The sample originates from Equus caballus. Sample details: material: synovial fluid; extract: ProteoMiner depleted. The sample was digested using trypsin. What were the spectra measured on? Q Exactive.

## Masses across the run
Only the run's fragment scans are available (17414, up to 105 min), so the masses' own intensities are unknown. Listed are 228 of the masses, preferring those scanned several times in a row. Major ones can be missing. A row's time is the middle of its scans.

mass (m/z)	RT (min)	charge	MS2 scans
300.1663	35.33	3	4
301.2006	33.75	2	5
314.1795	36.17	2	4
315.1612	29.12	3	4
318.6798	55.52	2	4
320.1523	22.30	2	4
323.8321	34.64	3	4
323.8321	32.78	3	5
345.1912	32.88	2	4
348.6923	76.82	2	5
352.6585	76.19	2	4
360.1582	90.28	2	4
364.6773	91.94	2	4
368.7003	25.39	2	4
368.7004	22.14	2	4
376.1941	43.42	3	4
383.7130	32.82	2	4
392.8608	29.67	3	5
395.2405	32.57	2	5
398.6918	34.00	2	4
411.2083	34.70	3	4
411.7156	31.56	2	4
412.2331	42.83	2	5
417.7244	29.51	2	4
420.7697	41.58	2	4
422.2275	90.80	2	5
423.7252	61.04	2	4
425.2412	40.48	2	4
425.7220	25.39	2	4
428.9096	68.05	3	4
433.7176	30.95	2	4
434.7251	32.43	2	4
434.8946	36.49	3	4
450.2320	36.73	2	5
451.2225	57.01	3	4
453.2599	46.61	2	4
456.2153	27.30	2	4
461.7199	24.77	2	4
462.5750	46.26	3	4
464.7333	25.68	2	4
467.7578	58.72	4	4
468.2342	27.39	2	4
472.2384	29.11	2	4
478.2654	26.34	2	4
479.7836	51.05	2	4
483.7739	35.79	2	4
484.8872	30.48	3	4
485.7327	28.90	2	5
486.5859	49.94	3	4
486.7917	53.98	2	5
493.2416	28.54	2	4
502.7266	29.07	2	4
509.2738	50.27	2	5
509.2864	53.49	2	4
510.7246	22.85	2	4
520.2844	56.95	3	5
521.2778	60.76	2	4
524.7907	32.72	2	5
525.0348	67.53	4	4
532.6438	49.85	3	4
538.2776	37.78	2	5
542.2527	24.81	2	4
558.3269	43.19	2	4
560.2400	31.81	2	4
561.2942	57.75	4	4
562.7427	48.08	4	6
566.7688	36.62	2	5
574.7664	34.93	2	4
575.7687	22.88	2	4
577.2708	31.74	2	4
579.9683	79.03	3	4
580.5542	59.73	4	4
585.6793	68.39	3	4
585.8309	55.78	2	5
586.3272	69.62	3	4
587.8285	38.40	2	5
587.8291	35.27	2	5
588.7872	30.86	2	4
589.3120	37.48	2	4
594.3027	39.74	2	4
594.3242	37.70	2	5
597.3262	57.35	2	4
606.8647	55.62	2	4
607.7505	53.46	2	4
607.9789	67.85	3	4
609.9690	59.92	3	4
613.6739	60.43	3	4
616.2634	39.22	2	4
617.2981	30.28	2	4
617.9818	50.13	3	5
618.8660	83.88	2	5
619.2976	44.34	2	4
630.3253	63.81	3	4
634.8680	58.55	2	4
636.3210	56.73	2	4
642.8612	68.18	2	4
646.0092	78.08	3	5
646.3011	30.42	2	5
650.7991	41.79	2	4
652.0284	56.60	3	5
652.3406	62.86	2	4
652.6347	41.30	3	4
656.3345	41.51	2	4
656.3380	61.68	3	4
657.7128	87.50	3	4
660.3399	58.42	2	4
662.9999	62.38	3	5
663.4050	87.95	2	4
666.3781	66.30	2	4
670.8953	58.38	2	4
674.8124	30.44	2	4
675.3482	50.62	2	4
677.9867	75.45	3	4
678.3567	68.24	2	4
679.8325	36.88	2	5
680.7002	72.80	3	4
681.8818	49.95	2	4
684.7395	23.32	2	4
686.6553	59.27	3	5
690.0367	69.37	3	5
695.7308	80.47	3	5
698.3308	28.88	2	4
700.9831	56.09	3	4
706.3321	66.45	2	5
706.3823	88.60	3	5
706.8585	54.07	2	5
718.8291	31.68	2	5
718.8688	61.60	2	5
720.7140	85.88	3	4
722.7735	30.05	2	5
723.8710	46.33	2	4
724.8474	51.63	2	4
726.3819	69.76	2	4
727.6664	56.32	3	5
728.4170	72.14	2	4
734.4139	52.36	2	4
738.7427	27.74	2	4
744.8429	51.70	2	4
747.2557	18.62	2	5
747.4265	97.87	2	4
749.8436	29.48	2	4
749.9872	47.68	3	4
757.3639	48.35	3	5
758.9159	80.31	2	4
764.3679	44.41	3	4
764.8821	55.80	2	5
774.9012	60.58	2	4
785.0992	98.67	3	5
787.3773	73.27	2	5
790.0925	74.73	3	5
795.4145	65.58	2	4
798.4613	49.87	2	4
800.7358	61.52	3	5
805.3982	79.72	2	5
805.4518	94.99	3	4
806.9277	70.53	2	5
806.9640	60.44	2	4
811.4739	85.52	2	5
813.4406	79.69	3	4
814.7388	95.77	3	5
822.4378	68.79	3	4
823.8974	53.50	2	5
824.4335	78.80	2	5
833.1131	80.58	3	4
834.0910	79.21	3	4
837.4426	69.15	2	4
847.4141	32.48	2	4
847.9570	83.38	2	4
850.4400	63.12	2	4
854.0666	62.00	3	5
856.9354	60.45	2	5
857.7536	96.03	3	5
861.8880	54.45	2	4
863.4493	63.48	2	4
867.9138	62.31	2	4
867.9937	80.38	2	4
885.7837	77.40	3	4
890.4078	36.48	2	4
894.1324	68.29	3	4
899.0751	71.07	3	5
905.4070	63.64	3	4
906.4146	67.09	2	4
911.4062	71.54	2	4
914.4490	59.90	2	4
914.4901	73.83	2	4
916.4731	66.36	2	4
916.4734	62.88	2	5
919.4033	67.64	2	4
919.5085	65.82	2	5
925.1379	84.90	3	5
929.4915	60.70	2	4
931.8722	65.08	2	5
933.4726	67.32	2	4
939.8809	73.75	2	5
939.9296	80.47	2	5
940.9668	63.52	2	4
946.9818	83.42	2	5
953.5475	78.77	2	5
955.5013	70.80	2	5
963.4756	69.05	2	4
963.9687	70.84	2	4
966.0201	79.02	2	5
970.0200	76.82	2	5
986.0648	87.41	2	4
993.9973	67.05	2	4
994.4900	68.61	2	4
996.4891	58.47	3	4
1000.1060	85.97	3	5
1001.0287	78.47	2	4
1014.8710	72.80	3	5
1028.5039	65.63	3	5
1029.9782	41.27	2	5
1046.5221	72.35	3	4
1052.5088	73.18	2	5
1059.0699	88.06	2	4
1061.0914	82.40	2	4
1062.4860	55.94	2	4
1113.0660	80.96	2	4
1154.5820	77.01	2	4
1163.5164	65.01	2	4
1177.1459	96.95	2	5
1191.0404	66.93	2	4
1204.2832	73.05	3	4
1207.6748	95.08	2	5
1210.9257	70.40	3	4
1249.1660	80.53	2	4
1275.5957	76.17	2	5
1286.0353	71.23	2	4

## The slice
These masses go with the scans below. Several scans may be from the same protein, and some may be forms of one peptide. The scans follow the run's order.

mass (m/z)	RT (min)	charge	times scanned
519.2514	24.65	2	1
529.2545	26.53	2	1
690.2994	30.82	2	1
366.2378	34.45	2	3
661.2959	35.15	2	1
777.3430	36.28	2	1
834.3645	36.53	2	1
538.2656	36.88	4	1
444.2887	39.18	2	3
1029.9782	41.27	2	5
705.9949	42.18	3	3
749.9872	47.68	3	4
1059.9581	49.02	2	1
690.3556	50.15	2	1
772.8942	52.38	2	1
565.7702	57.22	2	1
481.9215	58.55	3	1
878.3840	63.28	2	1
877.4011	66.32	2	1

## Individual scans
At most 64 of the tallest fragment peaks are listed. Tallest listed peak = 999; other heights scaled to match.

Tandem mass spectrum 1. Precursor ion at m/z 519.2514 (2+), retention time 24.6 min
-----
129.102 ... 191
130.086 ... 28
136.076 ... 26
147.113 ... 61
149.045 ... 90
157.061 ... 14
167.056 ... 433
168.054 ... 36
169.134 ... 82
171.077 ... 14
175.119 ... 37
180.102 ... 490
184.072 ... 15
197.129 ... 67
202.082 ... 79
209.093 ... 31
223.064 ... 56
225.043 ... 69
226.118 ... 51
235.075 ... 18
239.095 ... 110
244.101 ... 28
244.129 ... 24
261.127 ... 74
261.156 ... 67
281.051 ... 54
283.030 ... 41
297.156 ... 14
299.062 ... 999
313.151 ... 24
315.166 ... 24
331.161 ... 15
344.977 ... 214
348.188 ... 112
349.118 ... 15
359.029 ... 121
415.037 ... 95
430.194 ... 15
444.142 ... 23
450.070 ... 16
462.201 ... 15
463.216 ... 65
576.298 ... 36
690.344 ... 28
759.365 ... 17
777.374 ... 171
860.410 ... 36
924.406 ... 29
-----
First choice: LM(ox)SNLDSNK, 99%
Source protein: Protein S100 (S100A4, F6UF75)
Fragment annotation: y1 147.113; y2 261.156; y3 348.188; y4 463.216; y5 576.298; y6 690.344; y7 777.374; y8 924.406; b2 261.127; b4 462.201; y1-H2O 129.102; y1-NH3 130.086; y2-NH3 244.129; y3-NH3 331.161; y7-H2O 759.365; y8-CH4SO 860.410; b2-CH4SO 197.129

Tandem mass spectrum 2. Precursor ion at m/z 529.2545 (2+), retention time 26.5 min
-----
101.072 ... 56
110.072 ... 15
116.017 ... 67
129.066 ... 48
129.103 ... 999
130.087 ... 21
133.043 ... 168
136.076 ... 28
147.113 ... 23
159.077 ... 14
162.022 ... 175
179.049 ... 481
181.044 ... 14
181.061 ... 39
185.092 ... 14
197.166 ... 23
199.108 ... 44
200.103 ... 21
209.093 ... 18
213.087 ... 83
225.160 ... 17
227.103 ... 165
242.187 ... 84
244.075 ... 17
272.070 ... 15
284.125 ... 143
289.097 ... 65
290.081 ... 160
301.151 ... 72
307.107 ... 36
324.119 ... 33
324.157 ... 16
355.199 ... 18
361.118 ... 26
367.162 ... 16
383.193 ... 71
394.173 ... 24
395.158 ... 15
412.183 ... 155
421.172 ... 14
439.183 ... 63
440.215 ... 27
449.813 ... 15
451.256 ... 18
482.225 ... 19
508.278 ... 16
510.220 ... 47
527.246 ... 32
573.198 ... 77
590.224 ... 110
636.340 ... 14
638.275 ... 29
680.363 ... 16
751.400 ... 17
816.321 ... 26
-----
First choice: LKPEPDAQC(cam), 98%
Source protein: Albumin (ALB, P35747)
Fragment annotation: y1 179.049; y2 307.107; y5 590.224; y7 816.321; b2 242.187; b6 680.363; b7 751.400; y2-H2O 289.097; y2-NH3 290.081; y3-NH3 361.118; y5-NH3 573.198; b2-NH3 225.160; b4-NH3 451.256; int PDA 284.125; int PEP 324.157; int KPE 355.199; int PDAQ 412.183; int PEPD 439.183; int PEPDA 510.220; int PEPDAQ 638.275; immonium Q 101.072; immonium C(cam) 133.043

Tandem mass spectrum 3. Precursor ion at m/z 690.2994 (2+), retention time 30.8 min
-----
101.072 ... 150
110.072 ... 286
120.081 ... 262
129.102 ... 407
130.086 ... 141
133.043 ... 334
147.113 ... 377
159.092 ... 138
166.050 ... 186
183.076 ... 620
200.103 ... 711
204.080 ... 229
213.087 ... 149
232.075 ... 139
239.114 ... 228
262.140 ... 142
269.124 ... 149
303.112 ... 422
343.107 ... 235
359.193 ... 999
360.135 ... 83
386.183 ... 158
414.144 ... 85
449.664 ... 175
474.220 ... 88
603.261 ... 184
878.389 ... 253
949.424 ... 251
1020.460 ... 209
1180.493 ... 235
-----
First choice: AQC(cam)AAFQEDPDK, 99%
Source protein: Albumin (ALB, P35747)
Fragment annotation: y1 147.113; y2 262.140; y3 359.193; y4 474.220; y5 603.261; y7 878.389; y8 949.424; y9 1020.460; y10 1180.493; b2 200.103; b3 360.135; y1-H2O 129.102; y1-NH3 130.086; b2-NH3 183.076; b3-NH3 343.107; b4-NH3 414.144; int C(cam)A-CO 204.080; int DP 213.087; int C(cam)A 232.075; int C(cam)AA 303.112; immonium Q 101.072; immonium F 120.081; immonium C(cam) 133.043

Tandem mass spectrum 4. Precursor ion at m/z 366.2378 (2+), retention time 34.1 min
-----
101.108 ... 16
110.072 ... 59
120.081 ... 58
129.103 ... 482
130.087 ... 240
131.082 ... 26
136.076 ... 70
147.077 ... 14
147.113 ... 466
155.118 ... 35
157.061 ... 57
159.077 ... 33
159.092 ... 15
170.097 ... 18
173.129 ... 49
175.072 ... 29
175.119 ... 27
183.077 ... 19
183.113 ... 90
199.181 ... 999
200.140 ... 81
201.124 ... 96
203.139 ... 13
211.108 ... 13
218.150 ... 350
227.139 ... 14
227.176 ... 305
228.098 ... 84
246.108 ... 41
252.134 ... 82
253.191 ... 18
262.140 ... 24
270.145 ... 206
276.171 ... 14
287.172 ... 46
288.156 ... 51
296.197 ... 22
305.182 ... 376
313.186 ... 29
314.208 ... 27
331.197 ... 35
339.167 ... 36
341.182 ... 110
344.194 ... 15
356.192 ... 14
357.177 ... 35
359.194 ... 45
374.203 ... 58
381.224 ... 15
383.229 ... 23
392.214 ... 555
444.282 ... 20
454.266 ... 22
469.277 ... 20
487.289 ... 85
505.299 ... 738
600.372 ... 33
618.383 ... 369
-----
First choice: ILLSSAK, 99%
Source protein: Albumin (ALB, P35747)
Fragment annotation: y1 147.113; y2 218.150; y3 305.182; y4 392.214; y5 505.299; y6 618.383; b2 227.176; y1-H2O 129.103; y1-NH3 130.087; y2-H2O 200.140; y2-NH3 201.124; y3-H2O 287.172; y3-NH3 288.156; y4-H2O 374.203; y5-H2O 487.289; y6-H2O 600.372; a2 199.181; int SA-CO 131.082; int SS-CO 147.077; int SS-H2O 157.061; int SA 159.077; int SS 175.072; int SSA-H2O 228.098; int SSA 246.108; int LLS-H2O 296.197; int LLS 314.208; int LSSA 359.194; immonium K 101.108

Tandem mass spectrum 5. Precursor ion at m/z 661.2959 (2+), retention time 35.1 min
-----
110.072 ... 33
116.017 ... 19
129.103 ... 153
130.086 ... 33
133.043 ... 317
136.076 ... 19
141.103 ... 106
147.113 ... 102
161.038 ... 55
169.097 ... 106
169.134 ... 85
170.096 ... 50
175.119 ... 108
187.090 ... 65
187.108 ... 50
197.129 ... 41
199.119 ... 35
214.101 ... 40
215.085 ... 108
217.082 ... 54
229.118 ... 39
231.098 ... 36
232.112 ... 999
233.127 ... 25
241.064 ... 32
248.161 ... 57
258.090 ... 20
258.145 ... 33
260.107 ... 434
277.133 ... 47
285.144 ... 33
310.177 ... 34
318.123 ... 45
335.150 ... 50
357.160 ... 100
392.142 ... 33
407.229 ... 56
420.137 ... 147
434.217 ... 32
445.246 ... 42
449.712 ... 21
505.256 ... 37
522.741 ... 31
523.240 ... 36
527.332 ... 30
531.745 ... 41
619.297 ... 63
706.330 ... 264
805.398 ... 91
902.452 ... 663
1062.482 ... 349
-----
First choice: C(cam)VC(cam)PVSNAVC(cam)R, 99%
Source protein: EGF-containing fibulin-like extracellular matrix protein 1 (EFEMP1, F6PVG3)
Fragment annotation: y1 175.119; y2 335.150; y3 434.217; y4 505.256; y5 619.297; y6 706.330; y7 805.398; y8 902.452; y9 1062.482; y9^2 531.745; b2 260.107; b3 420.137; y2-NH3 318.123; y9-H2O^2 522.741; a1 133.043; a2 232.112; a3 392.142; int VS-H2O 169.097; int PV-CO 169.134; int VS 187.108; int PV 197.129; int C(cam)P 258.090; int VC(cam)P 357.160; y9-H2O^2 iso1 523.240

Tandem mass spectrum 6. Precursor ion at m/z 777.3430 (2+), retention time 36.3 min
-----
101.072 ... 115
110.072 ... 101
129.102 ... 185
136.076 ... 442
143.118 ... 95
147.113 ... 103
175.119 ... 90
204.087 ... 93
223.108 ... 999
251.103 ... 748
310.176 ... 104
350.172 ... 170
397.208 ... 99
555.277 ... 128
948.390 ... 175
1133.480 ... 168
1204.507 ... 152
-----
First choice: SYVAGQYDDSASYK, 99%
Source protein: Glucose-6-phosphate 1-dehydrogenase (G6PD, F7DMG5)
Fragment annotation: y1 147.113; y2 310.176; y3 397.208; y5 555.277; y8 948.390; y10 1133.480; y11 1204.507; b2 251.103; b3 350.172; y1-H2O 129.102; a2 223.108; immonium Q 101.072; immonium Y 136.076

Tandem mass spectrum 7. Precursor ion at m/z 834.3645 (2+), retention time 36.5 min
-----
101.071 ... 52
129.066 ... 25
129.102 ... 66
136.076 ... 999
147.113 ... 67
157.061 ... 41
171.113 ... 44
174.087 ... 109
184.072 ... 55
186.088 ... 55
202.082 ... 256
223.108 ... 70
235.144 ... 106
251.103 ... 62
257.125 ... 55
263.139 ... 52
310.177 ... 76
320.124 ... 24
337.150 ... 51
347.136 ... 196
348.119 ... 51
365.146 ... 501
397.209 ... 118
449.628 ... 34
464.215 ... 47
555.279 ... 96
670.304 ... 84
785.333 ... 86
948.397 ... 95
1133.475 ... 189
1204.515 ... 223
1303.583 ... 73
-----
Compared with scan 6, the neutral mass is about 114.04 Da heavier. Shared peaks include scan 6's y1, y2, y3, y5, y8, y10 and y11. Moved by the same mass: that scan's b2 to 365.146 (b3 here), b3 to 464.215 (b4 here).
First choice: NSYVAGQYDDSASYK, 99%
Source protein: Glucose-6-phosphate 1-dehydrogenase (G6PD, F7DMG5)
Fragment annotation: y1 147.113; y2 310.177; y3 397.209; y5 555.279; y6 670.304; y7 785.333; y8 948.397; y10 1133.475; y11 1204.515; y12 1303.583; b2 202.082; b3 365.146; b4 464.215; y1-H2O 129.102; b2-H2O 184.072; b3-H2O 347.136; b3-NH3 348.119; a2 174.087; a3 337.150; int AG 129.066; int VA 171.113; int GQ 186.088; int SY-CO 223.108; int YV-CO 235.144; int SY 251.103; int AGQ 257.125; int YV 263.139; immonium Q 101.071; immonium Y 136.076

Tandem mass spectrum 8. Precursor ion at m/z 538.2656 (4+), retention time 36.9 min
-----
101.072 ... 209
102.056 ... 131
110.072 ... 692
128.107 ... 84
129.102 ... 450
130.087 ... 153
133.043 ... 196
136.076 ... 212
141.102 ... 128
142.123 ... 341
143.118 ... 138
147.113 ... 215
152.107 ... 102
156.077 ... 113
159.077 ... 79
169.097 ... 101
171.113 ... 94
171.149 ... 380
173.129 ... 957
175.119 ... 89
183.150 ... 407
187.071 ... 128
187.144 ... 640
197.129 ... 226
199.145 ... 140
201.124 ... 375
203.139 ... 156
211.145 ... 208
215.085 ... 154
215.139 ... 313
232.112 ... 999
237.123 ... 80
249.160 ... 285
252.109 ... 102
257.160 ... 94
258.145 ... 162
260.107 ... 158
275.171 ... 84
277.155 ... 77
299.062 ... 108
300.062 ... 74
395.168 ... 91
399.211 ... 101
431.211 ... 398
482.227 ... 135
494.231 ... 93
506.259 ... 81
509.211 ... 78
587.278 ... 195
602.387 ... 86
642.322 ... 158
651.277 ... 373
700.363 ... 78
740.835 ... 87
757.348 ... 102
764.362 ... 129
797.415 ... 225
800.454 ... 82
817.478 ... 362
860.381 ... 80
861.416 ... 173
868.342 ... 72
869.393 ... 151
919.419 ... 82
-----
First choice: ITVVAGEHNTEEIDHTEQK, 90%
Source protein: Coagulation factor IX (F9, F6RFT9)
Fragment annotation: y1 147.113; y2 275.171; y5 642.322; y6 757.348; y12^2 740.835; y12^3 494.231; y15^2 869.393; b2 215.139; y1-H2O 129.102; y1-NH3 130.087; y2-H2O 257.160; y2-NH3 258.145; y15-H2O^2 860.381; b2-H2O 197.129; a2 187.144; int AGEH 395.168; immonium Q 101.072; immonium E 102.056; immonium H 110.072

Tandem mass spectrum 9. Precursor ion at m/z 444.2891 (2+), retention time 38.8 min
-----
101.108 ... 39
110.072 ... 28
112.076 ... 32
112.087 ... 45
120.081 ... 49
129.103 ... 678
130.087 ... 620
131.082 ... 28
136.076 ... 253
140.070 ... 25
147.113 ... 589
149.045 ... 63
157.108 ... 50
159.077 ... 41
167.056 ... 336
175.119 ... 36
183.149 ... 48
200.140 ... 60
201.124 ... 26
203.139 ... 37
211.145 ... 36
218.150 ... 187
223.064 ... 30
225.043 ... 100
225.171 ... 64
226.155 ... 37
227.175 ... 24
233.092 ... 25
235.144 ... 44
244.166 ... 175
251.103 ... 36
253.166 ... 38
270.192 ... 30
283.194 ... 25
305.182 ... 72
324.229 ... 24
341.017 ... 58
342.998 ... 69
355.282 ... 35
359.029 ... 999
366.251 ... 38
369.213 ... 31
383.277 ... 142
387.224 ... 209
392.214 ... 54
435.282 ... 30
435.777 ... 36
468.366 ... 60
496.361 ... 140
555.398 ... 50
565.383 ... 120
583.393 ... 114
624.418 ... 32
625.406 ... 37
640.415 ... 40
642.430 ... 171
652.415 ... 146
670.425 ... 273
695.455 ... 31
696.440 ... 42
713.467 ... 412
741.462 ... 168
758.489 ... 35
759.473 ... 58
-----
Against scan 4, the neutral mass is about 156.10 Da heavier. The peaks in common include that scan's y1, y2, y3 and y4. Moved by the same mass: that scan's b2 to 383.277 (b3 here).
First choice: RILLSSAK, 99%
Source protein: Albumin (ALB, P35747)
Fragment annotation: y1 147.113; y2 218.150; y3 305.182; y4 392.214; b2 270.192; b3 383.277; b4 496.361; b5 583.393; b6 670.425; b7 741.462; y1-H2O 129.103; y1-NH3 130.087; y2-H2O 200.140; y2-NH3 201.124; b2-NH3 253.166; b3-NH3 366.251; b5-H2O 565.383; b5-H2O^2 283.194; b6-H2O 652.415; a3 355.282; a4 468.366; a5 555.398; a6 642.430; a7 713.467; parent-H2O^2 435.282; parent-NH3^2 435.777; int SA-CO 131.082; int SA 159.077; int IL 227.175; immonium K 101.108; immonium R-NH3 112.087

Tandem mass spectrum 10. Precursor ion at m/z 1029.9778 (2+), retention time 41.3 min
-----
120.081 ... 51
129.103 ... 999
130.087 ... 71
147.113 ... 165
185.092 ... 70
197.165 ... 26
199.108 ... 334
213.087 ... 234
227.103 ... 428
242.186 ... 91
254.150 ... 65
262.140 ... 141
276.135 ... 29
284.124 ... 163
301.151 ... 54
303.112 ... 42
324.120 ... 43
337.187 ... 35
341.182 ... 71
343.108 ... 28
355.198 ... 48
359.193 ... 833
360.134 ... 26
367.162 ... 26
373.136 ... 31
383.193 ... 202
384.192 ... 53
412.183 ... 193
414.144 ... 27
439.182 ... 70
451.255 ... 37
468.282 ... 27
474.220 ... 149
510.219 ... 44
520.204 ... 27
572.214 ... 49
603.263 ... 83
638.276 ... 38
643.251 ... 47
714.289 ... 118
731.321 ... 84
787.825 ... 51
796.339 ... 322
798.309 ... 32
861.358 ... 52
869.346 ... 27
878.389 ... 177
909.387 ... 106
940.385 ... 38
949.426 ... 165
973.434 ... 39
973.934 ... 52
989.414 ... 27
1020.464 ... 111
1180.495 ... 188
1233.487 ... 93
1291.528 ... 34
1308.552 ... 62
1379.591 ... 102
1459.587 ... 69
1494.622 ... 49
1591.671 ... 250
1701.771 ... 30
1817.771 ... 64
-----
Compared with scan 3, this peptide measures about 679.36 Da heavier. Recurring here: that scan's y2, y3, y4, y5, y7, y8, y9 and y10.
First choice: LKPEPDAQC(cam)AAFQEDPDK, 99%
Source protein: Albumin (ALB, P35747)
Fragment annotation: y1 147.113; y2 262.140; y3 359.193; y4 474.220; y5 603.263; y6 731.321; y7 878.389; y8 949.426; y9 1020.464; y10 1180.495; y11 1308.552; y12 1379.591; y13 1494.622; y14 1591.671; y14^2 796.339; y16 1817.771; y16^2 909.387; y17^2 973.434; b2 242.186; b4 468.282; y1-H2O 129.103; y1-NH3 130.087; y3-H2O 341.182; y6-NH3 714.289; y7-NH3 861.358; y11-NH3 1291.528; y14-NH3^2 787.825; b4-NH3 451.255; int PD-CO 185.092; int PE-CO 199.108; int PD 213.087; int PE 227.103; int FQ 276.135; int PDA 284.124; int C(cam)AA 303.112; int KPE-H2O 337.187; int KPE 355.198; int AQC(cam) 360.134; int QED 373.136; int PDAQ 412.183; int PEPD 439.182; int PEPDA 510.219; int FQED 520.204; int PDAQC(cam) 572.214; int PEPDAQ 638.276; int PDAQC(cam)A 643.251; immonium F 120.081; y17^2 iso1 973.934

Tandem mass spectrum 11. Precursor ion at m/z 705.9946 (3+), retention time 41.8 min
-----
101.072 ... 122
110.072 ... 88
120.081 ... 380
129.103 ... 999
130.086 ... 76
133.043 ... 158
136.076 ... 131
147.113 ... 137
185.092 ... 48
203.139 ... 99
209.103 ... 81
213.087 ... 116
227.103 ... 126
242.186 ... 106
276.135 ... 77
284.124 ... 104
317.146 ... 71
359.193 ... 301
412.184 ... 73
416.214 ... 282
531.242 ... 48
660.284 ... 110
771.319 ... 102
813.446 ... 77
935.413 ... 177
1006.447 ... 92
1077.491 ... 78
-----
First choice: LKPEPDAQC(cam)AAFQEDPD(cam)K, 20%; else LKPEPDAQC(cam)AAFQED(cam)PDK, 20%
The fragments leave the site open.
Source protein: Albumin (ALB, P35747), if the peptide is right
Fragment annotation (best match): y1 147.113; y3 416.214; y4 531.242; y5 660.284; y7 935.413; y8 1006.447; y9 1077.491; b2 242.186; y1-H2O 129.103; y1-NH3 130.086; y6-NH3 771.319; int PDA 284.124; int PDAQ 412.184; immonium Q 101.072; immonium F 120.081; immonium C(cam) 133.043

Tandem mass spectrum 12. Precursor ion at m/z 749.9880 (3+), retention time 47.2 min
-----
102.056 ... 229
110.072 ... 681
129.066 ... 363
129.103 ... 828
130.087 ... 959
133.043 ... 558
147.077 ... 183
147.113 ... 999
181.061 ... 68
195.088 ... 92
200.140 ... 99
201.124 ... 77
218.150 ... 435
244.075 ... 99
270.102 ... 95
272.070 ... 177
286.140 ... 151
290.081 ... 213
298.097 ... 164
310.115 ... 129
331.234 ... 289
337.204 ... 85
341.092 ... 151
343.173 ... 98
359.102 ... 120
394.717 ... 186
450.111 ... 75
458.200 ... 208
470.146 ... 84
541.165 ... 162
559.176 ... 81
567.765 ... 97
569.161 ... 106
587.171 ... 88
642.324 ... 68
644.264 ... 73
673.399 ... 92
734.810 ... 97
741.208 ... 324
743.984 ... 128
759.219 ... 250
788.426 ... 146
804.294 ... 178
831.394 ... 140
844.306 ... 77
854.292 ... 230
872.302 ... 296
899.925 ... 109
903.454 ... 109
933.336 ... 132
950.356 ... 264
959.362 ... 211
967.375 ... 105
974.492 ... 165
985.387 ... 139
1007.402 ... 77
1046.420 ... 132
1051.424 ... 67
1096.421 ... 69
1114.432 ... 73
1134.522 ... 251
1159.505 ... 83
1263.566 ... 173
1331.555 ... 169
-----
First choice: EC(cam)C(cam)HGDLLEC(cam)ADDRADLAK, 99%
Source protein: Albumin (ALB, P35747)
Fragment annotation: y1 147.113; y2 218.150; y3 331.234; y6 673.399; y6^2 337.204; y7 788.426; y7^2 394.717; y8 903.454; y9 974.492; y10 1134.522; y10^2 567.765; y11 1263.566; y15^2 831.394; y16^2 899.925; b2 290.081; b3 450.111; b4 587.171; b6 759.219; b7 872.302; b8 985.387; b9 1114.432; b16^2 959.362; b18^2 1051.424; y1-H2O 129.103; y1-NH3 130.087; y2-H2O 200.140; y2-NH3 201.124; b2-H2O 272.070; b4-H2O 569.161; b6-H2O 741.208; b7-H2O 854.292; b8-H2O 967.375; b9-H2O 1096.421; b16-H2O^2 950.356; a1 102.056; a4 559.176; a7 844.306; parent-H2O^3 743.984; int HG 195.088; int C(cam)H-CO 270.102; int GDL 286.140; int C(cam)H 298.097; int HGD 310.115; int DRA 343.173; int ADDR 458.200; int C(cam)HGD 470.146; immonium H 110.072; immonium C(cam) 133.043

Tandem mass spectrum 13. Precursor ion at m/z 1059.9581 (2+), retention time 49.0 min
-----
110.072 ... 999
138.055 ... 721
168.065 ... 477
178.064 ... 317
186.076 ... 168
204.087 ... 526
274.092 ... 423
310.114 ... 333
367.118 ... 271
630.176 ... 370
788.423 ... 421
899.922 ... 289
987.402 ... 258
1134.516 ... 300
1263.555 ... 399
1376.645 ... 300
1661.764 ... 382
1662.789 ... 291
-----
Compared with scan 12, the neutral mass is about 129.04 Da lighter. The peaks in common include that scan's y7, y10, y11 and y16^2. Moved by the same mass: scan 12's b6 to 630.176 (b5 here).
First choice: C(cam)C(cam)HGDLLEC(cam)ADDRADLAK, 90%
Source protein: Albumin (ALB, P35747)
Fragment annotation: y7 788.423; y10 1134.516; y11 1263.555; y12 1376.645; y15 1661.764; y16^2 899.922; b5 630.176; int HGD 310.114; immonium H 110.072

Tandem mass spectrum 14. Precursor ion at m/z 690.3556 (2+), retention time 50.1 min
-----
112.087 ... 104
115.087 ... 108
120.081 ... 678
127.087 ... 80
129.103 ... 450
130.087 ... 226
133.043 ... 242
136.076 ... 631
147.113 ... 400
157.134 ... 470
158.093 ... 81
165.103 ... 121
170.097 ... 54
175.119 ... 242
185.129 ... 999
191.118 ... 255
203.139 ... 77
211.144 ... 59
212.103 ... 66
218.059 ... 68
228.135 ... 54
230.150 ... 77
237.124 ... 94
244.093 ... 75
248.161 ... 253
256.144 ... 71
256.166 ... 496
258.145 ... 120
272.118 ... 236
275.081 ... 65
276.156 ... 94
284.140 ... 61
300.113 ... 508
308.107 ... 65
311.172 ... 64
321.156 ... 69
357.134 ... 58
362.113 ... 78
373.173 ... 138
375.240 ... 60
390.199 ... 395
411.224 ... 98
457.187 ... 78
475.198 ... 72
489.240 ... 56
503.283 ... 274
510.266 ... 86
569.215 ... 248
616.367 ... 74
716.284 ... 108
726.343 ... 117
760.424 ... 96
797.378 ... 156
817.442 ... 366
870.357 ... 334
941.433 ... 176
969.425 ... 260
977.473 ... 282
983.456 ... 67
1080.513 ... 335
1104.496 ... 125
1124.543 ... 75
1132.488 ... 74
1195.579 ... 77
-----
First choice: IAAFC(cam)GGSIINEK, 99%
Source protein: Coagulation factor IX (F9, F6RFT9)
Fragment annotation: y1 147.113; y2 276.156; y3 390.199; y4 503.283; y5 616.367; y7 760.424; y8 817.442; y9 977.473; y9^2 489.240; y10 1124.543; y11 1195.579; b2 185.129; b3 256.166; y1-H2O 129.103; y1-NH3 130.087; y2-H2O 258.145; y3-NH3 373.173; a2 157.134; int C(cam)G 218.059; int IN 228.135; int NE 244.093; int C(cam)GG 275.081; int FC(cam) 308.107; int C(cam)GGS 362.113; immonium F 120.081; immonium C(cam) 133.043

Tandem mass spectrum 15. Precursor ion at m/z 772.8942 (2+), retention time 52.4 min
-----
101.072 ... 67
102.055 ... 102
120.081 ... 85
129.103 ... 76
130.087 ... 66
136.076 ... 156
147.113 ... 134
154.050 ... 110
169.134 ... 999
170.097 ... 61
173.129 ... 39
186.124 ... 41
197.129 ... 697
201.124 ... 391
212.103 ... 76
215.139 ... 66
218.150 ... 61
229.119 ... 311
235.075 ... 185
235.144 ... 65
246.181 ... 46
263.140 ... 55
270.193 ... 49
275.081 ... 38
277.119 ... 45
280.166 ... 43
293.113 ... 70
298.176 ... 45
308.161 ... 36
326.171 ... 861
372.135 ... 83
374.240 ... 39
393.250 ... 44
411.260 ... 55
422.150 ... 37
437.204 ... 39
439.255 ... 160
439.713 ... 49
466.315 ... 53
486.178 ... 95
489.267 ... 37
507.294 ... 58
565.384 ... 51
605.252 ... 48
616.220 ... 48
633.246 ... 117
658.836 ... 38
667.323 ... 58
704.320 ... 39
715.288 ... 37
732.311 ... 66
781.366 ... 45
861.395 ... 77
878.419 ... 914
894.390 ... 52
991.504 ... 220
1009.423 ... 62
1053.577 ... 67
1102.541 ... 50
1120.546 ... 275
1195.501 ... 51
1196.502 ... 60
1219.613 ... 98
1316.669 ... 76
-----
First choice: VEPVELPNC(cam)NFVK, 99%
Source protein: Paraoxonase (PON1, A0A9L0T0M3)
Fragment annotation: y1 147.113; y2 246.181; y3 393.250; y4 507.294; y5 667.323; y6 781.366; y7 878.419; y7^2 439.713; y8 991.504; y9 1120.546; y10 1219.613; y11 1316.669; y11^2 658.836; b2 229.119; b3 326.171; y1-H2O 129.103; y1-NH3 130.087; y7-NH3 861.395; y9-H2O 1102.541; b3-H2O 308.161; a2 201.124; a3 298.176; int PV-CO 169.134; int PV 197.129; int PN 212.103; int NC(cam) 275.081; int PNC(cam) 372.135; int C(cam)NF 422.150; int PVEL 439.255; int PNC(cam)N 486.178; int PNC(cam)NF 633.246; int PNC(cam)NFV 732.311; immonium E 102.055; immonium F 120.081

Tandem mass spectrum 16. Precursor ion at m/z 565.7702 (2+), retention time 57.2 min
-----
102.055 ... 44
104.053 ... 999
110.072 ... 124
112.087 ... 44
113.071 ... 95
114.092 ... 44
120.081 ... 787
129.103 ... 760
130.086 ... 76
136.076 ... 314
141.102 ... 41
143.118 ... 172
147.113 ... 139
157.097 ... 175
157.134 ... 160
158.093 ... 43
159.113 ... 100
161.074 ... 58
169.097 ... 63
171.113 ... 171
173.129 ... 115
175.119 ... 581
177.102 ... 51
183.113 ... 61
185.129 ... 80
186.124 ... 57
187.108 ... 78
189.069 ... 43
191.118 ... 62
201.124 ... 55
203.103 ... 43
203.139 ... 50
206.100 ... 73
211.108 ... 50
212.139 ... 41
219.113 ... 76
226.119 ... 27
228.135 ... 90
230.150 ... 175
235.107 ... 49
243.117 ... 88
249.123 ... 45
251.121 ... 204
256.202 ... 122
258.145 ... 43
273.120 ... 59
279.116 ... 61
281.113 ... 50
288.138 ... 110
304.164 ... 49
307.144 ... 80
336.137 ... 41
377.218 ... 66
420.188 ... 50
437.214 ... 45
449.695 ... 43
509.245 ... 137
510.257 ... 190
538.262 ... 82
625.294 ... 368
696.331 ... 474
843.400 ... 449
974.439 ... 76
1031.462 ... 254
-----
First choice: VGMFASTFDR, 99%
Source protein: Serpin family A member 10 (SERPINA10, A0A5F5Q4D2)
Fragment annotation: y1 175.119; y3 437.214; y4 538.262; y5 625.294; y6 696.331; y7 843.400; y8 974.439; y9 1031.462; b2 157.097; b3 288.138; y1-NH3 158.093; y2-NH3 273.120; y3-NH3 420.188; a2 129.103; int GM-CO 161.074; int GM 189.069; int FA-CO 191.118; int FA 219.113; int TF 249.123; int MF-CO 251.121; int MF 279.116; int GMF 336.137; immonium M 104.053; immonium R-NH3 112.087; immonium F 120.081

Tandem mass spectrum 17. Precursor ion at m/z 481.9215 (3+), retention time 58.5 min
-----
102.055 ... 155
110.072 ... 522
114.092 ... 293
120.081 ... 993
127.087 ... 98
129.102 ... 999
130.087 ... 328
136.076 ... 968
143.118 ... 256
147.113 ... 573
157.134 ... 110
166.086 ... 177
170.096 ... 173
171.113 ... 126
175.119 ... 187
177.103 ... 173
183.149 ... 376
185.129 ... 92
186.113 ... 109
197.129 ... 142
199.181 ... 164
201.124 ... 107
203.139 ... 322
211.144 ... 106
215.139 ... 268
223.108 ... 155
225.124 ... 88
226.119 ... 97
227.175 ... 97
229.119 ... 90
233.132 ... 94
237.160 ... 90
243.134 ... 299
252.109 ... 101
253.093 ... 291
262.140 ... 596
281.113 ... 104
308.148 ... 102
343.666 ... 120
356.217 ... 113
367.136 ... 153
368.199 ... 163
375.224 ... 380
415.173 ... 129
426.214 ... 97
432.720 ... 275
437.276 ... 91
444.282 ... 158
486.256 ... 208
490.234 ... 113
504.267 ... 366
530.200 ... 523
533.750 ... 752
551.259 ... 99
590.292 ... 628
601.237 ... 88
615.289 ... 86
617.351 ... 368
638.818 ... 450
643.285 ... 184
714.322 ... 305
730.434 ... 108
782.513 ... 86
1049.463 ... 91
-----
First choice: YNHDIALLELDK, 99%
Source protein: Coagulation factor IX (F9, F6RFT9)
Fragment annotation: y1 147.113; y2 262.140; y3 375.224; y4 504.267; y5 617.351; y6 730.434; b3 415.173; b4 530.200; b5 643.285; b6 714.322; y1-H2O 129.102; y1-NH3 130.087; y4-H2O 486.256; a5 615.289; int LLE 356.217; int NHD 367.136; immonium E 102.055; immonium H 110.072; immonium Y 136.076

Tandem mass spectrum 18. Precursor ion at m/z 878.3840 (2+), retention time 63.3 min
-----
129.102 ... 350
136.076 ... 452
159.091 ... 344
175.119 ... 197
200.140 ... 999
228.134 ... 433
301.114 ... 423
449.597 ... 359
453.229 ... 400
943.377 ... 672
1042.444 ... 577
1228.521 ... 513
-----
First choice: NINDAWVC(cam)TNDMFR, 90%
Source protein: Nuclear transport factor 2 (NUTF2, F6XJB0)
Fragment annotation: y1 175.119; y3 453.229; y7 943.377; y8 1042.444; y9 1228.521; b2 228.134; a2 200.140; int NDA 301.114; immonium W 159.091

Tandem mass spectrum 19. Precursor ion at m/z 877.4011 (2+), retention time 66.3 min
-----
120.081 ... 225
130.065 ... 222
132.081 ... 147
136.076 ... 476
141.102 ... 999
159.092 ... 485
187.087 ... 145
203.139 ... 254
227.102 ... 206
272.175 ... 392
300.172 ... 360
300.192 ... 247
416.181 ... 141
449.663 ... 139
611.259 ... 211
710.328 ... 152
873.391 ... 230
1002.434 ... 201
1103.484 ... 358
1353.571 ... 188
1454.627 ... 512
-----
First choice: IWTSYTEYVFC(cam)RE, 99%
Source protein: Potassium channel tetramerization domain containing 12 (KCTD12, A0A5F5PZS2)
Fragment annotation: y4 611.259; y5 710.328; y6 873.391; y7 1002.434; y8 1103.484; y10 1353.571; y11 1454.627; b2 300.172; a2 272.175; immonium F 120.081; immonium Y 136.076; immonium W 159.092

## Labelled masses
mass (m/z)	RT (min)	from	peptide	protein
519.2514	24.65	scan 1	LM(ox)SNLDSNK	S100A4
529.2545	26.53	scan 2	LKPEPDAQC(cam)	ALB
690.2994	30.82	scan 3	AQC(cam)AAFQEDPDK	ALB
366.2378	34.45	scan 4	ILLSSAK	ALB
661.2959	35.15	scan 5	C(cam)VC(cam)PVSNAVC(cam)R	EFEMP1
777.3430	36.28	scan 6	SYVAGQYDDSASYK	G6PD
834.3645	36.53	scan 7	NSYVAGQYDDSASYK	G6PD
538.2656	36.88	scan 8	ITVVAGEHNTEEIDHTEQK	Coagulation factor IX (F6RFT9)
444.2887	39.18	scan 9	RILLSSAK	ALB
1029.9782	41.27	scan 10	LKPEPDAQC(cam)AAFQEDPDK	ALB
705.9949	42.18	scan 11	LKPEPDAQC(cam)AAFQEDPD(cam)K (only a guess)	ALB, if the peptide is right
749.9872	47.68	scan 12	EC(cam)C(cam)HGDLLEC(cam)ADDRADLAK	ALB
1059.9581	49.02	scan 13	C(cam)C(cam)HGDLLEC(cam)ADDRADLAK	ALB
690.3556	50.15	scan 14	IAAFC(cam)GGSIINEK	Coagulation factor IX (F6RFT9)
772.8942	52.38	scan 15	VEPVELPNC(cam)NFVK	PON1
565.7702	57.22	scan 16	VGMFASTFDR	SERPINA10
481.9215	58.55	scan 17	YNHDIALLELDK	Coagulation factor IX (F6RFT9)
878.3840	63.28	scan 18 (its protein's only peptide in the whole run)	NINDAWVC(cam)TNDMFR	NUTF2 (rests on one peptide)
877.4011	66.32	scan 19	IWTSYTEYVFC(cam)RE	KCTD12

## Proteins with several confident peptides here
- Scans 2, 3, 4, 9, 10, 12 and 13: 7 peptides of Albumin (ALB, P35747). These scans cover residues 139-156, 211-218 and 267-285 of its 607 residues. Scan 11 may belong here too.
- Scans 6 and 7: 2 peptides of Glucose-6-phosphate 1-dehydrogenase (G6PD, F7DMG5). These scans cover residues 145-159 of its 555 residues.
- Scans 8, 14 and 17: 3 peptides of Coagulation factor IX (F9, F6RFT9). These scans cover residues 244-256, 271-289 and 308-319 of its 457 residues.